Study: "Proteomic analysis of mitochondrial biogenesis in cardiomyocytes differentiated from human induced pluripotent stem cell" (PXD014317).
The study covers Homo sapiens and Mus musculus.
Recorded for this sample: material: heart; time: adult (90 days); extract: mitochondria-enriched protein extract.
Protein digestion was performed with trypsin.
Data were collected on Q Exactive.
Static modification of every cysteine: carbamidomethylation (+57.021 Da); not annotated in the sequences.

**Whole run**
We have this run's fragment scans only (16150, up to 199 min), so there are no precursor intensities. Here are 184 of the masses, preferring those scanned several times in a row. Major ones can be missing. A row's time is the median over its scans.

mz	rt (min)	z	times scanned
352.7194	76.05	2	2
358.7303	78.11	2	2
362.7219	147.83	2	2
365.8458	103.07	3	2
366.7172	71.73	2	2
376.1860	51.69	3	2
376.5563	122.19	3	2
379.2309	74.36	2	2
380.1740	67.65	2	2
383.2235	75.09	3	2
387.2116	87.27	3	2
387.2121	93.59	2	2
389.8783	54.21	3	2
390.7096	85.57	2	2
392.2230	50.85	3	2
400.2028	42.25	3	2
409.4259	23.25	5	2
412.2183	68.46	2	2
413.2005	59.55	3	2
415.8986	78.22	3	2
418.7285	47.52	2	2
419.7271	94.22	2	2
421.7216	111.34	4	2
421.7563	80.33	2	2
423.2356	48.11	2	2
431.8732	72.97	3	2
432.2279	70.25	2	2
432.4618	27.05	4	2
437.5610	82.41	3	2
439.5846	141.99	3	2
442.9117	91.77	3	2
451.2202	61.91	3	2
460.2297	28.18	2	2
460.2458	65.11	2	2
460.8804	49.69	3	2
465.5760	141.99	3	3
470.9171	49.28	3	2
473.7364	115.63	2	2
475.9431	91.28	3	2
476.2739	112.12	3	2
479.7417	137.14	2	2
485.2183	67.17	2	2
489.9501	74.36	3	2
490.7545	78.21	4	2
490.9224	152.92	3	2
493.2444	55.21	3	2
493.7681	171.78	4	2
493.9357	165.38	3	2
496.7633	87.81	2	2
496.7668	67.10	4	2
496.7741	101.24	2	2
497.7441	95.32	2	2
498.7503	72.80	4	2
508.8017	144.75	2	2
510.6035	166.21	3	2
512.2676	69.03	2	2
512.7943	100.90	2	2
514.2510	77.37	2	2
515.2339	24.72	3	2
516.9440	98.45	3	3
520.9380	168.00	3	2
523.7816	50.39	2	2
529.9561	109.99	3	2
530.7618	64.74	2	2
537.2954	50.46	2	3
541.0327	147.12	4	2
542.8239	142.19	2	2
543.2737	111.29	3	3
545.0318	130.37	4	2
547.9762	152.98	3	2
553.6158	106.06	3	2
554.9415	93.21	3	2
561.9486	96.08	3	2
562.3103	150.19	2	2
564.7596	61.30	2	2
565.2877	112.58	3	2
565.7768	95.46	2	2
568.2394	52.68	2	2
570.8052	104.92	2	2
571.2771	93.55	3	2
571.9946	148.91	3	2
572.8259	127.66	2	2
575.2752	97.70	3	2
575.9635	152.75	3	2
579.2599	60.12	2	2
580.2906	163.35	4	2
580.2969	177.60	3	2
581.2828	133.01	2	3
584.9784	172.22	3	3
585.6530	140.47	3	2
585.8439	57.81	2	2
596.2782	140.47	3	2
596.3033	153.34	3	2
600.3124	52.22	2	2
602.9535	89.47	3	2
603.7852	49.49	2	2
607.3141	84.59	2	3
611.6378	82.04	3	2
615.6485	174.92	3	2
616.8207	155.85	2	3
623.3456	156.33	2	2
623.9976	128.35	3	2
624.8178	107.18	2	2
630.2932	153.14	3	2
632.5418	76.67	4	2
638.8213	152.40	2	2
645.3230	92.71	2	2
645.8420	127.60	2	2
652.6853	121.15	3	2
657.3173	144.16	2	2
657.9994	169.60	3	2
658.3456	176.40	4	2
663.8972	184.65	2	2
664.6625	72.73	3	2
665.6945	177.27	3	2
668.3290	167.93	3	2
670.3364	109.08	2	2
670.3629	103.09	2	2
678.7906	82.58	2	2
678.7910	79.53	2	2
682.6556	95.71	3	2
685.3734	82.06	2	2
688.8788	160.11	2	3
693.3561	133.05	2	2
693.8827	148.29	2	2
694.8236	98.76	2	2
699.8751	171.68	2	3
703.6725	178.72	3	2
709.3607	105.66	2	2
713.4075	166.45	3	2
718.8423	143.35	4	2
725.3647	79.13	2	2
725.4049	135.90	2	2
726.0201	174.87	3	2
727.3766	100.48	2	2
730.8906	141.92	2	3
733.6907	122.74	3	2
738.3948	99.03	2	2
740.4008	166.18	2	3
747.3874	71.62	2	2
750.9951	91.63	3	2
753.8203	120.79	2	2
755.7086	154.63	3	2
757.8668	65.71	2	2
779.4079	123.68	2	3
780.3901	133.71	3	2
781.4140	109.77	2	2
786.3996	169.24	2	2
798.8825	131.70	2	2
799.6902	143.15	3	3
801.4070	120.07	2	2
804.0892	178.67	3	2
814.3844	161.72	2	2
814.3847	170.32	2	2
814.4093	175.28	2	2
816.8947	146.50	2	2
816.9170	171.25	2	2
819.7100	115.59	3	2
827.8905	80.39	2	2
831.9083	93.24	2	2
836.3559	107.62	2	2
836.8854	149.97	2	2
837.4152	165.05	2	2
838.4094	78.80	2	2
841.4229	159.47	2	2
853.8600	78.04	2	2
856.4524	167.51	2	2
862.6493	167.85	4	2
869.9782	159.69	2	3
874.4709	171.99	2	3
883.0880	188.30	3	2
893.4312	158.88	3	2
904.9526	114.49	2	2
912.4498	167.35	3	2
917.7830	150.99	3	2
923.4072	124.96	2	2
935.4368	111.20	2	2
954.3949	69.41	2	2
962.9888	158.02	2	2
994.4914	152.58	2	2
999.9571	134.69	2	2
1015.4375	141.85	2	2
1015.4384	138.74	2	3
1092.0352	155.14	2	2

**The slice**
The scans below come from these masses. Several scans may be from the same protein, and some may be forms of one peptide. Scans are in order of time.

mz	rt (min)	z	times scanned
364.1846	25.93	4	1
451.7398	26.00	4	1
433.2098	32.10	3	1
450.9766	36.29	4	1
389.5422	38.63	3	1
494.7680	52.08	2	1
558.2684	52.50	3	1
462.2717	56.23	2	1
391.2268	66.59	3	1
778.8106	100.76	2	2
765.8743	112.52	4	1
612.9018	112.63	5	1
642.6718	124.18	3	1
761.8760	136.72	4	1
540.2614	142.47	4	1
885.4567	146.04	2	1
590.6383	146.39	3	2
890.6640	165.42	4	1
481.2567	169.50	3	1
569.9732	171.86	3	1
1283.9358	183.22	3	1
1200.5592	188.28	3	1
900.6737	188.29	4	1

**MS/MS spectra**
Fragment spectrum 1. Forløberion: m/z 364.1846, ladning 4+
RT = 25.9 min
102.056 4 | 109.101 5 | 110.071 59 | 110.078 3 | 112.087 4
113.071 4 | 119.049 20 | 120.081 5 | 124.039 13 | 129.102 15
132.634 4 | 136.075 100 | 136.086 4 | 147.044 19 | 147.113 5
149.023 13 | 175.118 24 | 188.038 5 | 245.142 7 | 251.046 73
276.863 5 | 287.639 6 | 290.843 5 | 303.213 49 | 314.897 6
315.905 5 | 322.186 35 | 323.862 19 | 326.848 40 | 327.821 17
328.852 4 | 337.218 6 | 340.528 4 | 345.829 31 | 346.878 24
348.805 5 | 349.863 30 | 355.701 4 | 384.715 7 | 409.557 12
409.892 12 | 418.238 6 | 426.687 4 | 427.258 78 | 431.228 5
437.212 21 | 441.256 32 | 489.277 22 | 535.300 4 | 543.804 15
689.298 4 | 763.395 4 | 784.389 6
What it could be:
1) YGM(ox)SRPGSIADKR, secure
Fragment assignments: 112.09: imm. R-NH3 | 136.08: imm. Y | 175.12: y1 | 245.14: y4 2+ | 303.21: y2 | 418.24: y3 | 426.69: b8 2+ | 489.28: y4 | 543.80: y10 2+

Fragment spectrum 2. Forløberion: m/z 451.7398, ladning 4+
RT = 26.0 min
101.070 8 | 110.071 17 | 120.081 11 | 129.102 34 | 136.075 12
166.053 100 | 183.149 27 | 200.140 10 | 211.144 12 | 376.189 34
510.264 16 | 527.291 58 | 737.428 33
What it could be:
1) ITHLVPGTFSQLESM(ox)K, uncertain
Fragment assignments: 101.07: imm. Q | 110.07: imm. H | 120.08: imm. F | 129.10: y1-H2O | 376.19: y6 2+ | 527.29: b10 2+

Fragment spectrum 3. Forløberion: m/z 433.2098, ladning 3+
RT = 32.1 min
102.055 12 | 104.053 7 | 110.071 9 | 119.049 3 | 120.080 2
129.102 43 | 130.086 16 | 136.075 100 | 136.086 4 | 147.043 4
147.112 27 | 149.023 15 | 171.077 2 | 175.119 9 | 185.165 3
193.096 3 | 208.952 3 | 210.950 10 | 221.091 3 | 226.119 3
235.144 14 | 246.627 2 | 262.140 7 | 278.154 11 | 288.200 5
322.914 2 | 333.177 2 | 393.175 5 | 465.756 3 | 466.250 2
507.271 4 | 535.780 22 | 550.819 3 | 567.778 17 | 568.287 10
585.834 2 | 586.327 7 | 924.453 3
Relative to scan 1, this peptide measures about 156.10 Da lighter. Moved by the same mass, divided by the ion's charge: that scan's y2 to 147.11 (y1 here), y3 to 262.14 (y2 here), y4 to 333.18 (y3 here), y10 2+ to 465.76 (y9 2+ here).
What it could be:
1) YGM(ox)SRPGSIADK, secure
Fragment assignments: 104.05: imm. M | 129.10: y1-H2O | 130.09: y1-NH3 | 136.08: imm. Y | 147.11: y1 | 193.10: a2 | 221.09: b2 | 262.14: y2 | 333.18: y3 | 465.76: y9 2+ | 535.78: y11-CH4SO 2+ | 567.78: y11 2+

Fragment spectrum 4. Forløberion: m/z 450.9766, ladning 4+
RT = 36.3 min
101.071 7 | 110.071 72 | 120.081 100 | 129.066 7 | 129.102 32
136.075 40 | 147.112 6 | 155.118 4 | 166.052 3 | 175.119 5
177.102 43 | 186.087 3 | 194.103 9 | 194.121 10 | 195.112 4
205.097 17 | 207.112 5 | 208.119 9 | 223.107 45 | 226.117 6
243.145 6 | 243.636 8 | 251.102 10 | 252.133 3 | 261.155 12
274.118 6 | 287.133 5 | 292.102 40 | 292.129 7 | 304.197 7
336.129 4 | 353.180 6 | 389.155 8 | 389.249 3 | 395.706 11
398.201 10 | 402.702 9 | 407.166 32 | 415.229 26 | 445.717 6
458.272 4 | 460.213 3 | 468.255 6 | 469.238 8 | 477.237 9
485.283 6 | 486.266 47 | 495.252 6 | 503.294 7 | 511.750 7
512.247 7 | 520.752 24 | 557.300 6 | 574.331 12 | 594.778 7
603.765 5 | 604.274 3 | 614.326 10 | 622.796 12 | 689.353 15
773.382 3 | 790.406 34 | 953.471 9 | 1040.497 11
What it could be:
1) KTGQAAGFSYTDANKNK, secure
Fragment assignments: 101.07: imm. Q | 120.08: imm. F | 129.07: internal AG | 129.10: y1-H2O | 136.08: imm. Y | 147.11: y1 | 177.10: internal GF-CO | 186.09: internal GQ | 205.10: internal GF | 208.12: b4 2+ | 223.11: internal SY-CO | 243.15: y2-H2O | 243.64: b5 2+ | 251.10: internal SY | 261.16: y2 | 274.12: internal GFS-H2O | 287.13: internal TGQ | 292.13: internal GFS | 389.25: y3 | 395.71: y7 2+ | 398.20: b4-NH3 | 415.23: b4 | 458.27: a5 | 468.26: b5-H2O | 469.24: b5-NH3 | 477.24: y8 2+ | 485.28: y4-H2O | 486.27: b5 | 503.29: y4 | 511.75: y9-H2O 2+ | 512.25: y9-NH3 2+ | 520.75: y9 2+ | 557.30: b6 | 574.33: y5 | 614.33: b7 | 622.80: y11 2+ | 689.35: y6 | 773.38: y7-NH3 | 790.41: y7 | 953.47: y8 | 1040.50: y9

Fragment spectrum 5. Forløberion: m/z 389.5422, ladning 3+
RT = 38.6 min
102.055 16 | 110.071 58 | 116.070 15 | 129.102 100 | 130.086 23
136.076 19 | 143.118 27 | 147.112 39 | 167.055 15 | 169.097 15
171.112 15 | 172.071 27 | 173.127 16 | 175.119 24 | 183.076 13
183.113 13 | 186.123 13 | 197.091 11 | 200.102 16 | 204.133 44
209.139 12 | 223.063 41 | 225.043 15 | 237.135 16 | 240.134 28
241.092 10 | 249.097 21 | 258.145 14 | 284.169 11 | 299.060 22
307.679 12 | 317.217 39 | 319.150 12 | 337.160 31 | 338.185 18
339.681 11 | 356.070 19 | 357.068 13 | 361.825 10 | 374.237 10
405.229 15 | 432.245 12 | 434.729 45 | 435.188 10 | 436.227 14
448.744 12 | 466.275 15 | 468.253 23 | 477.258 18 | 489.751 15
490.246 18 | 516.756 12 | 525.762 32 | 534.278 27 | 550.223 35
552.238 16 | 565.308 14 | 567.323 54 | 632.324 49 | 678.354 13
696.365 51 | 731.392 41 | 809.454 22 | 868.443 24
What it could be:
1) VNGSLETKYR, secure
Fragment assignments: 102.06: imm. E | 136.08: imm. Y | 175.12: y1 | 186.12: a2 | 197.09: b2-NH3 | 240.13: internal GSL-H2O | 258.15: internal GSL | 284.17: y4 2+ | 338.19: y2 | 339.68: y5-H2O 2+ | 405.23: y6 2+ | 448.74: y7 2+ | 466.28: y3 | 468.25: y8-H2O 2+ | 477.26: y8 2+ | 525.76: y9-NH3 2+ | 534.28: y9 2+ | 567.32: y4 | 678.35: y5-H2O | 696.37: y5 | 809.45: y6

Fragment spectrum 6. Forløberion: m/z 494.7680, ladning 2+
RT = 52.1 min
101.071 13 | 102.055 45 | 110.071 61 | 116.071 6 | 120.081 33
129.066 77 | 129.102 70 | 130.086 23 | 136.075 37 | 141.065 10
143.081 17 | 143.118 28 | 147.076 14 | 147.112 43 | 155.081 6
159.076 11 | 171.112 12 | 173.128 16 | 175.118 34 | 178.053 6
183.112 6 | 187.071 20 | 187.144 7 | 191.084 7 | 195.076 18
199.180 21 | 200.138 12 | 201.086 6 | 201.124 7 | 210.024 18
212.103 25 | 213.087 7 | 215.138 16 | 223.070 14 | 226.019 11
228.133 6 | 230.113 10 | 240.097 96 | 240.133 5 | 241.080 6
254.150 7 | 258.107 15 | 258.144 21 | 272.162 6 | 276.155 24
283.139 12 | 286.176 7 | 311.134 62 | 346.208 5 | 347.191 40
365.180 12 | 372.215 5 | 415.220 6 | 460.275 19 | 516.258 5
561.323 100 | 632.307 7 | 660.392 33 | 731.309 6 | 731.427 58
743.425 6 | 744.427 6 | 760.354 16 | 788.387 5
What it could be:
1) QEAVRMVR, uncertain
Fragment assignments: 101.07: a1 | 102.06: imm. E | 175.12: y1 | 230.11: a2 | 240.10: b2-H2O | 241.08: b2-NH3 | 258.11: b2 | 311.13: b3-H2O | 561.32: y4 | 660.39: y5 | 731.43: y6

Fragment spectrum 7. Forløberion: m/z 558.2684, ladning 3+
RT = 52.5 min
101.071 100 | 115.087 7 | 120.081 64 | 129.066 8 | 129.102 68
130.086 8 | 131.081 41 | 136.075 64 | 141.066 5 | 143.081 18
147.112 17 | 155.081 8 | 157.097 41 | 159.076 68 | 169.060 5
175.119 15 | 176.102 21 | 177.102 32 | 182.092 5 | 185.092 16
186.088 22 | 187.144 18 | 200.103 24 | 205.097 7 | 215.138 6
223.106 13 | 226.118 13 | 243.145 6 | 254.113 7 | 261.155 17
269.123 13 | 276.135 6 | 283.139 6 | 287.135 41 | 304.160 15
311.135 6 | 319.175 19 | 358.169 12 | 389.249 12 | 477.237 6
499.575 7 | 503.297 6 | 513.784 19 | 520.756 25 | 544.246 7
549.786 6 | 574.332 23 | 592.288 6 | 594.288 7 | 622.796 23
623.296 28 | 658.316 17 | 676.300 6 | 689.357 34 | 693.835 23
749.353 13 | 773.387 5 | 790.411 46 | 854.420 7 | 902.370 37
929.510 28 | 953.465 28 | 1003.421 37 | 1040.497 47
Compared with scan 4, the neutral mass is about 128.09 Da lighter. Recurring here: that scan's y5, y6, y7, y8, y8 2+, y9, y9 2+ and y11 2+. Moved by the same mass: scan 4's b4 to 287.14 (b3 here), b5 to 358.17 (b4 here).
What it could be:
1) TGQAAGFSYTDANKNK, secure
Fragment assignments: 101.07: imm. Q | 115.09: internal AA-CO | 120.08: imm. F | 129.07: internal AG | 129.10: y1-H2O | 130.09: y1-NH3 | 131.08: y2 2+ | 136.08: imm. Y | 141.07: b2-H2O | 143.08: internal AA | 147.11: y1 | 159.08: b2 | 177.10: internal GF-CO | 186.09: internal GQ | 200.10: internal QA | 205.10: internal GF | 243.15: y2-H2O | 261.16: y2 | 269.12: b3-H2O | 276.14: internal AGF | 287.14: b3 | 358.17: b4 | 389.25: y3 | 477.24: y8 2+ | 503.30: y4 | 520.76: y9 2+ | 574.33: y5 | 594.29: y10 2+ | 622.80: y11 2+ | 623.30: y11 2+ isotope | 658.32: y12 2+ | 689.36: y6 | 693.84: y13 2+ | 749.35: y14-NH3 2+ | 790.41: y7 | 953.47: y8 | 1040.50: y9

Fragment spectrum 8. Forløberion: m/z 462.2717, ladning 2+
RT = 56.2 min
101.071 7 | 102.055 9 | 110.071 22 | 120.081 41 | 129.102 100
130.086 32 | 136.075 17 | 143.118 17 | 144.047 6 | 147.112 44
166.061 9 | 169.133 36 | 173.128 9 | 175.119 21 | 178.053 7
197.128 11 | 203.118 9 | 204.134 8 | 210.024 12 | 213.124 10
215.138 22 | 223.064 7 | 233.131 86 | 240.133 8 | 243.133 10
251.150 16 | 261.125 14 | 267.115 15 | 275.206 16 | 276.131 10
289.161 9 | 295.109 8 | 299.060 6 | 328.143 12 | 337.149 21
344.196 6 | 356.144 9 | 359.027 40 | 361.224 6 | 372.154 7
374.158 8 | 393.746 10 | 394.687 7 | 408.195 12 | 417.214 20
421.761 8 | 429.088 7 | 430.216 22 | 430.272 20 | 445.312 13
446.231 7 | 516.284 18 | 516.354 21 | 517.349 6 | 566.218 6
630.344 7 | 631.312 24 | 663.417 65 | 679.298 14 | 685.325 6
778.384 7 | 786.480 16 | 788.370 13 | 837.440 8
What it could be:
1) M(ox)IFAGIKK, secure
Fragment assignments: 120.08: imm. F | 129.10: y1-H2O | 130.09: y1-NH3 | 147.11: y1 | 197.13: b2-CH4SO | 233.13: a2 | 261.13: b2 | 275.21: y2 | 276.13: internal FAG | 344.20: b3-CH4SO | 408.20: b3 | 430.27: p-CH4SO 2+ | 445.31: y4 | 516.35: y5 | 663.42: y6

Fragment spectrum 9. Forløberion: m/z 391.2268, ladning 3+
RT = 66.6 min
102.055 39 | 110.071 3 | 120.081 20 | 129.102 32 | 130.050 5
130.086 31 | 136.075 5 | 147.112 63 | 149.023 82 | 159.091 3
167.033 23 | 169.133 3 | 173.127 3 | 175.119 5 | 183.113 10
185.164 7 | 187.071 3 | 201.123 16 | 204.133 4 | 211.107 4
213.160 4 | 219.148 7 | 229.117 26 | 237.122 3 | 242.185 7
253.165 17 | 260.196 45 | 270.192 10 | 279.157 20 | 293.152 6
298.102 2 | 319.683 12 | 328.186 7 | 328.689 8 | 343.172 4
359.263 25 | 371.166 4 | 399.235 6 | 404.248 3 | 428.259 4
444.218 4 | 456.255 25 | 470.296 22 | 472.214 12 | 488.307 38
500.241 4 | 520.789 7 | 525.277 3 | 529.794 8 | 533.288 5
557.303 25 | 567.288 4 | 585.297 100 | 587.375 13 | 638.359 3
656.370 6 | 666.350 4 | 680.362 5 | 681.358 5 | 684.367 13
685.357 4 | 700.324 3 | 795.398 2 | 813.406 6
What it could be:
1) IREGEVEVLK, secure
Fragment assignments: 102.06: imm. E | 129.10: y1-H2O | 130.09: y1-NH3 | 147.11: y1 | 185.16: internal VL-CO | 187.07: internal EG | 201.12: internal EV-CO | 211.11: internal EV-H2O | 213.16: internal VL | 229.12: internal EV | 242.19: y2-H2O | 253.17: b2-NH3 | 260.20: y2 | 270.19: b2 | 293.15: b5 2+ | 328.19: internal VEV | 343.17: internal REG | 359.26: y3 | 399.24: b3 | 428.26: a4 | 456.26: b4 | 470.30: y4-H2O | 472.21: internal REGE | 488.31: y4 | 520.79: y9-H2O 2+ | 529.79: y9 2+ | 557.30: a5 | 567.29: b5-H2O | 585.30: b5 | 587.38: y5 | 656.37: a6 | 666.35: b6-H2O | 684.37: b6 | 795.40: b7-H2O | 813.41: b7

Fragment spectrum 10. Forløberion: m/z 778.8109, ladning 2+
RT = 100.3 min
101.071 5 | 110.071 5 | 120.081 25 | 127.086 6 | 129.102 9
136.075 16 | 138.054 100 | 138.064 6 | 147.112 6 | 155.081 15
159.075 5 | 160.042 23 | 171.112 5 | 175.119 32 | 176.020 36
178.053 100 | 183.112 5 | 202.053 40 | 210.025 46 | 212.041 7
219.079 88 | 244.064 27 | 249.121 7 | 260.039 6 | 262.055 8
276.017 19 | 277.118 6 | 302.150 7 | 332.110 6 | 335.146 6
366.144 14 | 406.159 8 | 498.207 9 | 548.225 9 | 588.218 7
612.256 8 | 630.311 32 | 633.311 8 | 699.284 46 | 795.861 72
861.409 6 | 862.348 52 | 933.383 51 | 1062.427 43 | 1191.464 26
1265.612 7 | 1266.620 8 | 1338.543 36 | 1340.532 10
What it could be:
1) AM(ox)FEEAYSNYCR, secure
Fragment assignments: 120.08: imm. F | 136.08: imm. Y | 155.08: b2-CH4SO | 175.12: y1 | 219.08: b2 | 249.12: internal FE-CO | 277.12: internal FE | 302.15: b3-CH4SO | 335.15: y2 | 366.14: b3 | 406.16: internal FEE | 498.21: y3 | 612.26: y4 | 699.28: y5 | 862.35: y6 | 933.38: y7 | 1062.43: y8 | 1191.46: y9 | 1338.54: y10

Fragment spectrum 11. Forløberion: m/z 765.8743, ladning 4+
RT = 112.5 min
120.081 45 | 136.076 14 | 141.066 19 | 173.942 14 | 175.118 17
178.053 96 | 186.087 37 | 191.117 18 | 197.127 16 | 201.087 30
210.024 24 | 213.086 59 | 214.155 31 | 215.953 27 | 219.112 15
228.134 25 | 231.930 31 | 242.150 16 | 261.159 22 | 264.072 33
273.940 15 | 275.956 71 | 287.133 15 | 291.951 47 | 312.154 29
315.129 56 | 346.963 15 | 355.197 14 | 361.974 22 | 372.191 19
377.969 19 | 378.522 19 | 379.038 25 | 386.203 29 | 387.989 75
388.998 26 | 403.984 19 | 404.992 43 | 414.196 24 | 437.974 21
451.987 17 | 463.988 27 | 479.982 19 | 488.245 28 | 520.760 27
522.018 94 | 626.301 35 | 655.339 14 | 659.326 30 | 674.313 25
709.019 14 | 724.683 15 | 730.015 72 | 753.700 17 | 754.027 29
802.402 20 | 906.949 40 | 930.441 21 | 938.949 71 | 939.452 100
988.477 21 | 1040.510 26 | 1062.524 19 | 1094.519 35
What it could be:
1) GGAEVQIFAPDVPQM(ox)HVIDHTKGEPSER, probable
Fragment assignments: 120.08: imm. F | 175.12: y1 | 186.09: b3 | 287.13: y2-NH3 | 312.15: internal PDV | 315.13: b4 | 386.20: a5 | 414.20: b5 | 488.25: y4 | 520.76: y9 2+ | 626.30: y16 3+ | 655.34: b7 | 659.33: y17 3+ | 674.31: y6 | 730.02: y19 3+ | 753.70: b21 3+ | 802.40: b8 | 906.95: y16-CH4SO 2+ | 930.44: y16-NH3 2+ | 938.95: y16 2+ | 939.45: y16 2+ isotope | 988.48: y17 2+ | 1040.51: y9 | 1062.52: y19-CH4SO 2+ | 1094.52: y19 2+

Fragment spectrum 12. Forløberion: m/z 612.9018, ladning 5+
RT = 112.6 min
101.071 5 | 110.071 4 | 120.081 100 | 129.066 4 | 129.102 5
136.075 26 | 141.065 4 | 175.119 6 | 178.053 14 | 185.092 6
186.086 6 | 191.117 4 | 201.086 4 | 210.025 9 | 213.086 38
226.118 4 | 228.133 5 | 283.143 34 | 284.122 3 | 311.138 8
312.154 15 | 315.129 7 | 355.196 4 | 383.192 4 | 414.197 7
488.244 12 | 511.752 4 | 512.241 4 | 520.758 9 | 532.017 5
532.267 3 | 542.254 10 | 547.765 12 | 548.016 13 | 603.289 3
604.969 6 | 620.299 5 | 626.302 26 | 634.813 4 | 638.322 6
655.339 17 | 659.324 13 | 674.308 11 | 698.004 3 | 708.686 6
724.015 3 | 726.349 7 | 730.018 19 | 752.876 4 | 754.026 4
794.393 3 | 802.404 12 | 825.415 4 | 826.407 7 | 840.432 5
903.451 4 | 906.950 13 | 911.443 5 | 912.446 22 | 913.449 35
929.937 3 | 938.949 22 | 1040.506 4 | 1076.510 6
The same neutral mass as scan 11, in a different charge state and at about the same time. Shared peaks include that scan's y4, y6, y9, y9 2+, y16 2+, y16 3+, y17 3+ and y19 3+.
What it could be:
1) GGAEVQIFAPDVPQM(ox)HVIDHTKGEPSER, secure
Fragment assignments: 101.07: imm. Q | 110.07: imm. H | 120.08: imm. F | 129.07: internal GA | 175.12: y1 | 185.09: internal PS | 186.09: b3 | 201.09: internal AE | 213.09: internal PD | 226.12: internal PQ | 228.13: internal VQ | 284.12: internal APD | 312.15: internal PDV | 315.13: b4 | 383.19: internal APDV | 414.20: b5 | 488.24: y4 | 511.75: y9-H2O 2+ | 512.24: y9-NH3 2+ | 520.76: y9 2+ | 542.25: b6 | 626.30: y16 3+ | 634.81: y11 2+ | 655.34: b7 | 659.32: y17 3+ | 674.31: y6 | 730.02: y19 3+ | 752.88: y13 2+ | 802.40: b8 | 903.45: y8 | 906.95: y16-CH4SO 2+ | 929.94: y16-H2O 2+ | 938.95: y16 2+ | 1040.51: y9

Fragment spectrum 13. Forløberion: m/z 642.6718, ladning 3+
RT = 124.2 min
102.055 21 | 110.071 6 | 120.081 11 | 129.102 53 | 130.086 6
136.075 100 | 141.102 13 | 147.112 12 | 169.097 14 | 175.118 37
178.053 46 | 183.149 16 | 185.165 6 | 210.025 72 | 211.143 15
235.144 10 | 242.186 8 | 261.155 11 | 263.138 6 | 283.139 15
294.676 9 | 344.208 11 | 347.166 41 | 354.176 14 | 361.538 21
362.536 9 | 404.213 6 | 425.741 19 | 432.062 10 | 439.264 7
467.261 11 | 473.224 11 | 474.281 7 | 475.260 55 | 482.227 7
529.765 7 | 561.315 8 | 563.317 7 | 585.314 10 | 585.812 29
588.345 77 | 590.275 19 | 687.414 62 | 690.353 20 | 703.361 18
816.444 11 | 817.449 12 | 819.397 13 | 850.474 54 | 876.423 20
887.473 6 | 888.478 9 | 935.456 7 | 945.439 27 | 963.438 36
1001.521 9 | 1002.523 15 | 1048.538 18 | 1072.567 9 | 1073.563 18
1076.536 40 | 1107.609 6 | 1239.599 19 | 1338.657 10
What it could be:
1) RLGFSEEGSLYVLKGDR, secure
Fragment assignments: 102.06: imm. E | 120.08: imm. F | 136.08: imm. Y | 175.12: y1 | 235.14: internal YV-CO | 242.19: internal LK | 263.14: internal YV | 294.68: y5 2+ | 344.21: y6 2+ | 347.17: y3 | 425.74: y7 2+ | 473.22: b9-H2O 2+ | 474.28: b4 | 475.26: y4 | 482.23: b9 2+ | 529.77: b10-H2O 2+ | 561.32: b5 | 588.35: y5 | 687.41: y6 | 690.35: b6 | 819.40: b7 | 850.47: y7 | 876.42: b8 | 945.44: b9-H2O | 1048.54: a10 | 1076.54: b10 | 1107.61: y10 | 1239.60: b11 | 1338.66: b12

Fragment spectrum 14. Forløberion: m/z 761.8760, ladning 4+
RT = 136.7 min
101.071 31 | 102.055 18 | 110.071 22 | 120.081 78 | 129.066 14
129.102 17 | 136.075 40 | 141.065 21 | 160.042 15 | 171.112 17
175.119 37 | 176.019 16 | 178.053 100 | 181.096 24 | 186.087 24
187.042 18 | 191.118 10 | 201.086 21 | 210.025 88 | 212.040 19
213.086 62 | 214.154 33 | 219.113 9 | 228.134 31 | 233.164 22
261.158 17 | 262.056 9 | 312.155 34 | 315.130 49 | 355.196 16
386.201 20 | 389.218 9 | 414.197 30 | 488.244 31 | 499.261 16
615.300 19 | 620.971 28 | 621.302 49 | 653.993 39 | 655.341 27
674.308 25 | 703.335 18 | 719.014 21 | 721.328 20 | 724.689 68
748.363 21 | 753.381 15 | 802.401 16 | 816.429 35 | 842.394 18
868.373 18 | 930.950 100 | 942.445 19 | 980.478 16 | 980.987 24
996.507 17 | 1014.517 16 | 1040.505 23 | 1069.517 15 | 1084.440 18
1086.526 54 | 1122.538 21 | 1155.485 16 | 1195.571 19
Against scan 11, the neutral mass is about 15.99 Da lighter. Recurring here: that scan's b4, b5, b7, b8, y1, y4, y6 and y9. Shifted by that mass, divided by the ion's charge: that scan's b21 3+ to 748.36, y16 2+ to 930.95, y16 3+ to 620.97, y17 2+ to 980.48, y17 3+ to 653.99.
What it could be:
1) GGAEVQIFAPDVPQMHVIDHTKGEPSER, secure
Fragment assignments: 101.07: imm. Q | 102.06: imm. E | 110.07: imm. H | 120.08: imm. F | 175.12: y1 | 186.09: b3 | 312.16: internal PDV | 315.13: b4 | 386.20: a5 | 389.22: internal QIF | 414.20: b5 | 488.24: y4 | 620.97: y16 3+ | 621.30: y16 3+ isotope | 653.99: y17 3+ | 655.34: b7 | 674.31: y6 | 724.69: y19 3+ | 748.36: b21 3+ | 802.40: b8 | 930.95: y16 2+ | 980.48: y17 2+ | 980.99: y17 2+ isotope | 996.51: y27 3+ | 1040.51: y9 | 1086.53: y19 2+ | 1195.57: y21 2+

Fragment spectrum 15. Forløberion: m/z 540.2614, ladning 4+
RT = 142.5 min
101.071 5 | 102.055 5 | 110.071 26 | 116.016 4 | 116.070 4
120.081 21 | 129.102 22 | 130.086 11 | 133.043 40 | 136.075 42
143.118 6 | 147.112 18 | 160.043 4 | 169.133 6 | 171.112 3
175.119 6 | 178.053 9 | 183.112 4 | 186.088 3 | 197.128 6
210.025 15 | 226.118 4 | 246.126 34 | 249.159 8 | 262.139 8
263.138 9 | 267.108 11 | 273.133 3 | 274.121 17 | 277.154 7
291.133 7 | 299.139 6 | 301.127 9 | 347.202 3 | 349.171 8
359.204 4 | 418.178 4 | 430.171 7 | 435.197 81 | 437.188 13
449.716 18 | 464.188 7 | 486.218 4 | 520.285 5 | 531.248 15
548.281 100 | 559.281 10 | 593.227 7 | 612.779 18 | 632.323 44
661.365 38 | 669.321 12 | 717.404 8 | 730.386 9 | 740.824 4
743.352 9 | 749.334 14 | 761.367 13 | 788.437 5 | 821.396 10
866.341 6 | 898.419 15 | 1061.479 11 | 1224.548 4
What it could be:
1) RYDLLCLYYHEPVSSDK, secure
Fragment assignments: 102.06: imm. E | 110.07: imm. H | 129.10: y1-H2O | 130.09: y1-NH3 | 133.04: imm. C(cam) | 136.08: imm. Y | 147.11: y1 | 169.13: internal PV-CO | 197.13: internal PV | 246.13: internal LC-CO | 249.16: internal LY-CO | 262.14: y2 | 267.11: internal HE | 273.13: internal YH-CO | 274.12: internal LC | 277.15: internal LY | 301.13: internal YH | 349.17: y3 | 430.17: internal YHE | 435.20: b3 | 437.19: internal CLY | 449.72: y8 2+ | 486.22: internal PVSSD | 520.29: a4 | 531.25: y9 2+ | 548.28: b4 | 612.78: y10 2+ | 632.32: y6 | 661.37: b5 | 669.32: y11 2+ | 740.82: y12-NH3 2+ | 743.35: y7-H2O | 749.33: y12 2+ | 761.37: y7 | 821.40: b6 | 898.42: y8 | 1061.48: y9 | 1224.55: y10

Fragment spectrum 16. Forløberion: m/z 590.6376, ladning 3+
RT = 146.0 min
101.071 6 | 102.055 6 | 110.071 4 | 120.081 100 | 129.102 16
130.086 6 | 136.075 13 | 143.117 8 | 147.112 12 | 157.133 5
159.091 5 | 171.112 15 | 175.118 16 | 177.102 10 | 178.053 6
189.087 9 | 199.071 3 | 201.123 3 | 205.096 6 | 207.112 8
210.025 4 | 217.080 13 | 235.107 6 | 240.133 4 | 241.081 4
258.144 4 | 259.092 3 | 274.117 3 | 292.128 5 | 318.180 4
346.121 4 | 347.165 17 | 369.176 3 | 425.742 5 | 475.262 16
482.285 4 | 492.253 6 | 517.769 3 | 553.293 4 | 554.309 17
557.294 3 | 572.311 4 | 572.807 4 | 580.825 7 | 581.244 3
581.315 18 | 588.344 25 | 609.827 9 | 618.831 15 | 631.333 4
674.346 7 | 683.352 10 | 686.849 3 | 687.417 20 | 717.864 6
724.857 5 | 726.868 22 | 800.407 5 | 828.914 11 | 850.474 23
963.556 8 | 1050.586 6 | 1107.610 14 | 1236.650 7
Relative to scan 13, this peptide measures about 156.10 Da lighter. Recurring here: that scan's y1, y3, y4, y5, y6, y7, y7 2+ and y10. Shifted by that mass: that scan's b4 to 318.18 (b3 here).
What it could be:
1) LGFSEEGSLYVLKGDR, secure
Fragment assignments: 102.06: imm. E | 120.08: imm. F | 136.08: imm. Y | 143.12: a2 | 171.11: b2 | 175.12: y1 | 177.10: internal GF-CO | 189.09: internal SE-CO | 199.07: internal SE-H2O | 201.12: internal SL | 205.10: internal GF | 207.11: internal FS-CO | 217.08: internal SE | 235.11: internal FS | 240.13: internal GSL-H2O | 241.08: internal EE-H2O | 258.14: internal GSL | 259.09: internal EE | 274.12: internal GFS-H2O | 292.13: internal GFS | 318.18: b3 | 346.12: internal SEE | 347.17: y3 | 425.74: y7 2+ | 475.26: y4 | 482.29: y8 2+ | 554.31: y10 2+ | 588.34: y5 | 609.83: y11-H2O 2+ | 618.83: y11 2+ | 674.35: y12-H2O 2+ | 683.35: y12 2+ | 687.42: y6 | 717.86: y13-H2O 2+ | 726.87: y13 2+ | 800.41: y14 2+ | 828.91: y15 2+ | 850.47: y7 | 963.56: y8 | 1050.59: y9 | 1107.61: y10 | 1236.65: y11

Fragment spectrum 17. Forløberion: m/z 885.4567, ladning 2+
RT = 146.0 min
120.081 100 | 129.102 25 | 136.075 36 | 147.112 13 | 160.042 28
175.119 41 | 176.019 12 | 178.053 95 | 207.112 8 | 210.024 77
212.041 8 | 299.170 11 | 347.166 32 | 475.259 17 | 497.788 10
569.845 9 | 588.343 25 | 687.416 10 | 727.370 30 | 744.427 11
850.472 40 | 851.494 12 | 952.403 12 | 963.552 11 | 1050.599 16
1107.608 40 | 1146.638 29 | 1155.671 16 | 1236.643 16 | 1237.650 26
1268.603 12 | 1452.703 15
The same neutral mass as scan 16, at another charge and at about the same time. The peaks in common include that scan's y4, y5, y6, y7, y8, y9, y10 and y11.
What it could be:
1) LGFSEEGSLYVLKGDR, secure
Fragment assignments: 120.08: imm. F | 136.08: imm. Y | 175.12: y1 | 347.17: y3 | 475.26: y4 | 588.34: y5 | 687.42: y6 | 850.47: y7 | 963.55: y8 | 1050.60: y9 | 1107.61: y10 | 1236.64: y11 | 1452.70: y13

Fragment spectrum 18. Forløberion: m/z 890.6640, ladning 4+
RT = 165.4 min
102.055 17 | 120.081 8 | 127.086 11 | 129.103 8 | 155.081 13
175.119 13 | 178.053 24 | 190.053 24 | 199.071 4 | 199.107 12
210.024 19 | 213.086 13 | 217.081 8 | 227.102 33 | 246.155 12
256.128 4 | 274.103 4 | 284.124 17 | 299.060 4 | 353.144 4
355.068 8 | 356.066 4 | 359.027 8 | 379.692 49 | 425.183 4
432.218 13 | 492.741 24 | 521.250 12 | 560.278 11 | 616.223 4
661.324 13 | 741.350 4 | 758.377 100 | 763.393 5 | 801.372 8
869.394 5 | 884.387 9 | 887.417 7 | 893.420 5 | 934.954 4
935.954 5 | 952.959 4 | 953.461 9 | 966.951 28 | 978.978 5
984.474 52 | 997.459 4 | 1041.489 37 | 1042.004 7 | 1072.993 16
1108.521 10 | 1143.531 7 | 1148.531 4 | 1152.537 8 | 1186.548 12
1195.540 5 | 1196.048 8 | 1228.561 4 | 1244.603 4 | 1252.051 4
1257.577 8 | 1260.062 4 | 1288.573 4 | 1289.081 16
What it could be:
1) (ac)-M(ox)EDVTLHIVERPYSGFPDASSEGPEPTQGEAR, secure
Fragment assignments: 102.06: imm. E | 120.08: imm. F | 127.09: internal GP-CO | 155.08: internal GP | 175.12: y1 | 190.05: b1 | 199.07: internal SE-H2O | 199.11: internal PT | 213.09: internal PD | 217.08: internal SE | 227.10: internal PE | 246.16: y2 | 274.10: internal DAS | 284.12: internal PDA | 379.69: y7 2+ | 432.22: y4 | 492.74: y9 2+ | 521.25: y10 2+ | 560.28: y5 | 616.22: b5-H2O | 661.32: y6 | 741.35: y7-NH3 | 758.38: y7 | 884.39: b7 | 887.42: y8 | 893.42: b15 2+ | 966.95: b16 2+ | 984.47: y9 | 997.46: b8 | 1041.49: y10 | 1072.99: b18 2+ | 1108.52: b19 2+ | 1143.53: b20-NH3 2+ | 1152.54: y11-H2O | 1186.55: b21-H2O 2+ | 1195.54: b21 2+ | 1196.05: b21 2+ isotope | 1257.58: y12 | 1260.06: b22 2+ | 1288.57: b23 2+

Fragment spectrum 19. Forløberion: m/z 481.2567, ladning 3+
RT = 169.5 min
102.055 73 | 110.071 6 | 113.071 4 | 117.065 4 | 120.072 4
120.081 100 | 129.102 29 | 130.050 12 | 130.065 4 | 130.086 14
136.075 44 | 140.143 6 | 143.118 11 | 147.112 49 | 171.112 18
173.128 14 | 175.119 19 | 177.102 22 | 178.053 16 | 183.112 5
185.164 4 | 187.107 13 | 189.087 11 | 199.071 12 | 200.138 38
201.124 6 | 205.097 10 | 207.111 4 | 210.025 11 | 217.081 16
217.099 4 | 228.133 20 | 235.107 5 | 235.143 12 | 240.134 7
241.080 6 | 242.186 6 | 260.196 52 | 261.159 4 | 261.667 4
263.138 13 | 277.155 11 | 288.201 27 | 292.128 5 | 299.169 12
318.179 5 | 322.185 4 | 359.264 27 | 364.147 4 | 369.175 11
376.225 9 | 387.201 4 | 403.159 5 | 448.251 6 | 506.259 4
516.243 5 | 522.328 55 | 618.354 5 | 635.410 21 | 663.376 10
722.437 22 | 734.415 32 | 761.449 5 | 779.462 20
Relative to scan 16, the neutral mass is about 328.14 Da lighter. The peaks in common include that scan's b2 and b3. Moved by the same mass, divided by the ion's charge: scan 16's y5 to 260.20 (y2 here), y6 to 359.26 (y3 here), y7 to 522.33 (y4 here), y7 2+ to 261.67 (y4 2+ here), y8 to 635.41 (y5 here).
What it could be:
1) LGFSEEGSLYVLK, secure
Fragment assignments: 102.06: imm. E | 120.08: imm. F | 129.10: y1-H2O | 130.09: y1-NH3 | 136.08: imm. Y | 143.12: a2 | 147.11: y1 | 171.11: b2 | 173.13: internal SL-CO | 177.10: internal GF-CO | 183.11: internal SL-H2O | 189.09: internal SE-CO | 199.07: internal SE-H2O | 201.12: internal SL | 205.10: internal GF | 207.11: internal FS-CO | 217.08: internal SE | 235.11: internal FS | 235.14: internal YV-CO | 242.19: y2-H2O | 260.20: y2 | 261.67: y4 2+ | 263.14: internal YV | 277.16: internal LY | 292.13: internal GFS | 318.18: b3 | 359.26: y3 | 364.15: internal FSE | 387.20: b4-H2O | 516.24: b5-H2O | 522.33: y4 | 635.41: y5 | 722.44: y6 | 761.45: y7-H2O | 779.46: y7

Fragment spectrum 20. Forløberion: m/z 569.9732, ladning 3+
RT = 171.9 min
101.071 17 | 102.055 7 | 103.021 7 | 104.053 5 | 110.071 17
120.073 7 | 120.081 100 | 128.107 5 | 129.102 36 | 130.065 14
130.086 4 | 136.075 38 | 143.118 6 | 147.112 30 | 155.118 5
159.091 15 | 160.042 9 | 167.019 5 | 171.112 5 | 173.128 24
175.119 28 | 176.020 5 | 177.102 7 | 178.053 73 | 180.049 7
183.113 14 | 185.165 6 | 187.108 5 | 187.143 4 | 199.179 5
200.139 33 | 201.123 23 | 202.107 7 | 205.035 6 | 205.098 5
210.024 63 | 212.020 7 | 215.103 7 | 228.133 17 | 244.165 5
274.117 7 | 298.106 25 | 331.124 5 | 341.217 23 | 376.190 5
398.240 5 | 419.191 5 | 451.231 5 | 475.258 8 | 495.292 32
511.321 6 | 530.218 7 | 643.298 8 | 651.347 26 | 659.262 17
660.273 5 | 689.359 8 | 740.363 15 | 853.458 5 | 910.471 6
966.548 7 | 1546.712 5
What it could be:
1) SQDAQLVLLNMPGPPK, secure
Fragment assignments: 101.07: imm. Q | 104.05: imm. M | 129.10: y1-H2O | 130.09: y1-NH3 | 147.11: y1 | 171.11: y3 2+ | 244.17: y2 | 331.12: b3 | 341.22: y3 | 398.24: y4 | 475.26: y9-NH3 2+ | 495.29: y5 | 530.22: b5 | 643.30: b6 | 853.46: y8 | 966.55: y9

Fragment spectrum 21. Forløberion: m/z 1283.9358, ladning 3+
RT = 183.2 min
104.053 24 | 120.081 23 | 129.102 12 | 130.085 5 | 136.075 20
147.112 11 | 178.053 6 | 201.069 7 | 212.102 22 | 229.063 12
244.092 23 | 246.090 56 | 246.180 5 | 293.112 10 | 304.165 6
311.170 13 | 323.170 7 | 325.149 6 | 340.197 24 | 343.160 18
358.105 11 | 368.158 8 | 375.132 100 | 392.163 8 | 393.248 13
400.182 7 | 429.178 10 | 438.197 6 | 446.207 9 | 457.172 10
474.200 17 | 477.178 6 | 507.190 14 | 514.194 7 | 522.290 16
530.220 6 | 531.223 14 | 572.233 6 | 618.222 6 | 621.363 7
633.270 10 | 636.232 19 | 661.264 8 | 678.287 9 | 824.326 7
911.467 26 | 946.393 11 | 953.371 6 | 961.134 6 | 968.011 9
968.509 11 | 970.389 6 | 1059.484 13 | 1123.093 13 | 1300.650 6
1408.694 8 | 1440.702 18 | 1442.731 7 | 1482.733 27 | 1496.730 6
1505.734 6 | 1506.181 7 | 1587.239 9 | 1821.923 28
What it could be:
1) MNEVGFYEPFM(ox)DEPNVIPNKPYTEEELVEFVK, probable
Fragment assignments: 104.05: imm. M | 120.08: imm. F | 129.10: y1-H2O | 130.09: y1-NH3 | 136.08: imm. Y | 147.11: y1 | 212.10: internal PN | 229.06: b2-NH3 | 244.09: internal NE | 246.09: b2 | 246.18: y2 | 293.11: internal YE | 304.17: internal VGF | 311.17: internal PNV | 325.15: internal NEV-H2O | 340.20: internal PNK | 343.16: internal NEV | 358.11: b3-NH3 | 368.16: internal GFY | 375.13: b3 | 392.16: internal PFM(ox) | 393.25: y3 | 400.18: internal NEVG | 446.21: a4 | 457.17: b4-NH3 | 474.20: b4 | 507.19: internal PFM(ox)D | 514.19: b5-NH3 | 522.29: y4 | 531.22: b5 | 621.36: y5 | 636.23: internal PFM(ox)DE | 661.26: b6-NH3 | 678.29: b6 | 824.33: b7-NH3 | 911.47: y15 2+ | 953.37: b8-NH3 | 968.01: y16 2+ | 968.51: y16 2+ isotope | 970.39: b8 | 1123.09: y19 2+ | 1408.69: y24-CH4SO 2+ | 1440.70: y24 2+ | 1482.73: y12 | 1821.92: y15

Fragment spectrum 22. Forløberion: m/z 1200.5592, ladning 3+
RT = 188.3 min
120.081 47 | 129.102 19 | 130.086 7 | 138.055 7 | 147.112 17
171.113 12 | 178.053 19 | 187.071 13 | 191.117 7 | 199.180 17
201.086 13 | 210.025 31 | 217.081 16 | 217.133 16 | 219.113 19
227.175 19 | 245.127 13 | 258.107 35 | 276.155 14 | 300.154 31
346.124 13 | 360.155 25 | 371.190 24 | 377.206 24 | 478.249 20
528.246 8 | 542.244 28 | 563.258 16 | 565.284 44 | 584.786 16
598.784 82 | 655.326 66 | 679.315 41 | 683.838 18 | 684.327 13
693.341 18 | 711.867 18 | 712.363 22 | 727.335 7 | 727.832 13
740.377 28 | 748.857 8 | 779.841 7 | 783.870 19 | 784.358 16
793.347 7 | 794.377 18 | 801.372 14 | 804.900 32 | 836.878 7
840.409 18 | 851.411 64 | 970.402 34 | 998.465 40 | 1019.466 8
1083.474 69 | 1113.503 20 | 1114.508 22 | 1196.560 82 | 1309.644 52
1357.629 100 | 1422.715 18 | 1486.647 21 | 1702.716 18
What it could be:
1) AM(ox)EDAHLDAILILGEAFASEEPFDFGTQSTTEK, secure
Fragment assignments: 120.08: imm. F | 129.10: y1-H2O | 130.09: y1-NH3 | 147.11: y1 | 171.11: internal LG | 187.07: internal DA | 191.12: internal AF-CO | 199.18: internal IL-CO | 201.09: internal EA | 217.08: internal SE | 217.13: internal PF-CO | 219.11: internal AF | 227.18: internal IL | 245.13: internal PF | 258.11: internal GEA | 276.16: y2 | 300.15: internal LDA | 346.12: internal SEE | 360.16: internal PFD | 371.19: internal LGEA | 377.21: y3 | 478.25: y4 | 542.24: b10 2+ | 565.28: y5 | 598.78: b11 2+ | 655.33: b12 2+ | 679.32: y12 2+ | 693.34: y6 | 711.87: b13 2+ | 712.36: b13 2+ isotope | 740.38: b14 2+ | 794.38: y7 | 804.90: b15 2+ | 840.41: b16 2+ | 851.41: y8 | 970.40: b9 | 998.47: y9 | 1083.47: b10 | 1113.50: y10 | 1114.51: y10 isotope | 1196.56: b11 | 1309.64: b12 | 1357.63: y12 | 1422.72: b13 | 1486.65: y13

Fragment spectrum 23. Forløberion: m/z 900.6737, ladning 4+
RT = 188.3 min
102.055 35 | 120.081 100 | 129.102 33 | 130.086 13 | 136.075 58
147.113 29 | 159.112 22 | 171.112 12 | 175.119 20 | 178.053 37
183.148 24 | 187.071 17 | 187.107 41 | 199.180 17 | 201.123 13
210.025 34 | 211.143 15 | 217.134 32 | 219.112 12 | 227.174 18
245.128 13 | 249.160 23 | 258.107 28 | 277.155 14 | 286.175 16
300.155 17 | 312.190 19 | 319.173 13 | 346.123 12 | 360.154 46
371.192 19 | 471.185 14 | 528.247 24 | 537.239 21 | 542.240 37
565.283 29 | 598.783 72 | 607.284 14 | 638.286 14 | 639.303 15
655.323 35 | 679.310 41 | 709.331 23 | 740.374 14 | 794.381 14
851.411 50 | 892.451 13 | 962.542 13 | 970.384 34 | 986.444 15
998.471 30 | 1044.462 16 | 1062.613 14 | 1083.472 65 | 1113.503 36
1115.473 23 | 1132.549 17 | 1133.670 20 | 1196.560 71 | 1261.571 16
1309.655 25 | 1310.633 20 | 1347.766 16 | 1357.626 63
The same neutral mass as scan 22, at another charge and at about the same time. Recurring here: that scan's y1, y5, y7, y8, y9, y10, y12 and y12 2+.
What it could be:
1) AM(ox)EDAHLDAILILGEAFASEEPFDFGTQSTTEK, probable
Fragment assignments: 102.06: imm. E | 120.08: imm. F | 129.10: y1-H2O | 130.09: y1-NH3 | 147.11: y1 | 171.11: internal LG | 187.07: internal DA | 199.18: internal IL-CO | 217.13: internal PF-CO | 219.11: internal AF | 227.17: internal IL | 245.13: internal PF | 258.11: internal GEA | 300.16: internal LDA | 346.12: internal SEE | 360.15: internal PFD | 371.19: internal LGEA | 542.24: b10 2+ | 565.28: y5 | 598.78: b11 2+ | 655.32: b12 2+ | 679.31: y12 2+ | 740.37: b14 2+ | 794.38: y7 | 851.41: y8 | 970.38: b9 | 998.47: y9 | 1083.47: b10 | 1113.50: y10 | 1196.56: b11 | 1309.66: b12 | 1357.63: y12

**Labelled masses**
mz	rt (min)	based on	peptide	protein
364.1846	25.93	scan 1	YGM(ox)SRPGSIADKR	Mrpl24
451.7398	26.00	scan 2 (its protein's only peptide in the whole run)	ITHLVPGTFSQLESM(ox)K (uncertain)	Pxdn, if the peptide is right (rests on one peptide)
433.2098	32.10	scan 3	YGM(ox)SRPGSIADK	Mrpl24
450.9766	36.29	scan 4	KTGQAAGFSYTDANKNK	Cycs
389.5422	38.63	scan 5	VNGSLETKYR	Vdac1
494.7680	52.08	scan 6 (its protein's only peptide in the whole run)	QEAVRMVR (only a guess)	Usp9x, if the peptide is right (rests on one peptide)
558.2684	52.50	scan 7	TGQAAGFSYTDANKNK	Cycs
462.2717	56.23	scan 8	M(ox)IFAGIKK	Cycs (or a close relative)
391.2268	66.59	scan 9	IREGEVEVLK	Cavin1
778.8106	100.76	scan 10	AM(ox)FEEAYSNYCR	Coq8a
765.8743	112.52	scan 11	GGAEVQIFAPDVPQM(ox)HVIDHTKGEPSER	Gatd3
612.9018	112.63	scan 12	GGAEVQIFAPDVPQM(ox)HVIDHTKGEPSER	Gatd3
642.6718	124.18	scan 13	RLGFSEEGSLYVLKGDR	Casq2
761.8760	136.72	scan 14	GGAEVQIFAPDVPQMHVIDHTKGEPSER	Gatd3
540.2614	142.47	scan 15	RYDLLCLYYHEPVSSDK	Casq2
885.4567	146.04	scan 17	LGFSEEGSLYVLKGDR	Casq2
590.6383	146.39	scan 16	LGFSEEGSLYVLKGDR	Casq2
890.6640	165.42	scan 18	(ac)-M(ox)EDVTLHIVERPYSGFPDASSEGPEPTQGEAR	Cavin1
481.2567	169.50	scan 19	LGFSEEGSLYVLK	Casq2
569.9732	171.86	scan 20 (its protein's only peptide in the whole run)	SQDAQLVLLNMPGPPK	SLC12A7 (rests on one peptide)
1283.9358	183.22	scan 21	MNEVGFYEPFM(ox)DEPNVIPNKPYTEEELVEFVK	Casq2
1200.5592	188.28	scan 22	AM(ox)EDAHLDAILILGEAFASEEPFDFGTQSTTEK	Coq8a
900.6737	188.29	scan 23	AM(ox)EDAHLDAILILGEAFASEEPFDFGTQSTTEK	Coq8a

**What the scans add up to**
- Scans 1 and 3: 2 peptides of Large ribosomal subunit protein uL24m (Mrpl24, Q9CQ06). These scans cover residues 21-33 of its 216 residues.
- Scans 4, 7 and 8: 3 peptides of Cytochrome c, somatic (Cycs, P62897). These scans cover residues 40-56 and 81-88 of its 105 residues. 1 of the peptides could also come from a close relative.
- Scans 9 and 18: 2 peptides of Caveolae-associated protein 1 (Cavin1, O54724). These scans cover residues 1-32 and 330-339 of its 392 residues.
- Scans 10, 22 and 23: 2 peptides of Atypical kinase COQ8A, mitochondrial (Coq8a, Q60936). These scans cover residues 551-583 and 628-639 of its 645 residues.
- Scans 13, 15, 16, 17, 19 and 21: 5 peptides of Calsequestrin-2 (Casq2, O09161). These scans cover residues 48-64, 105-121 and 211-242 of its 415 residues.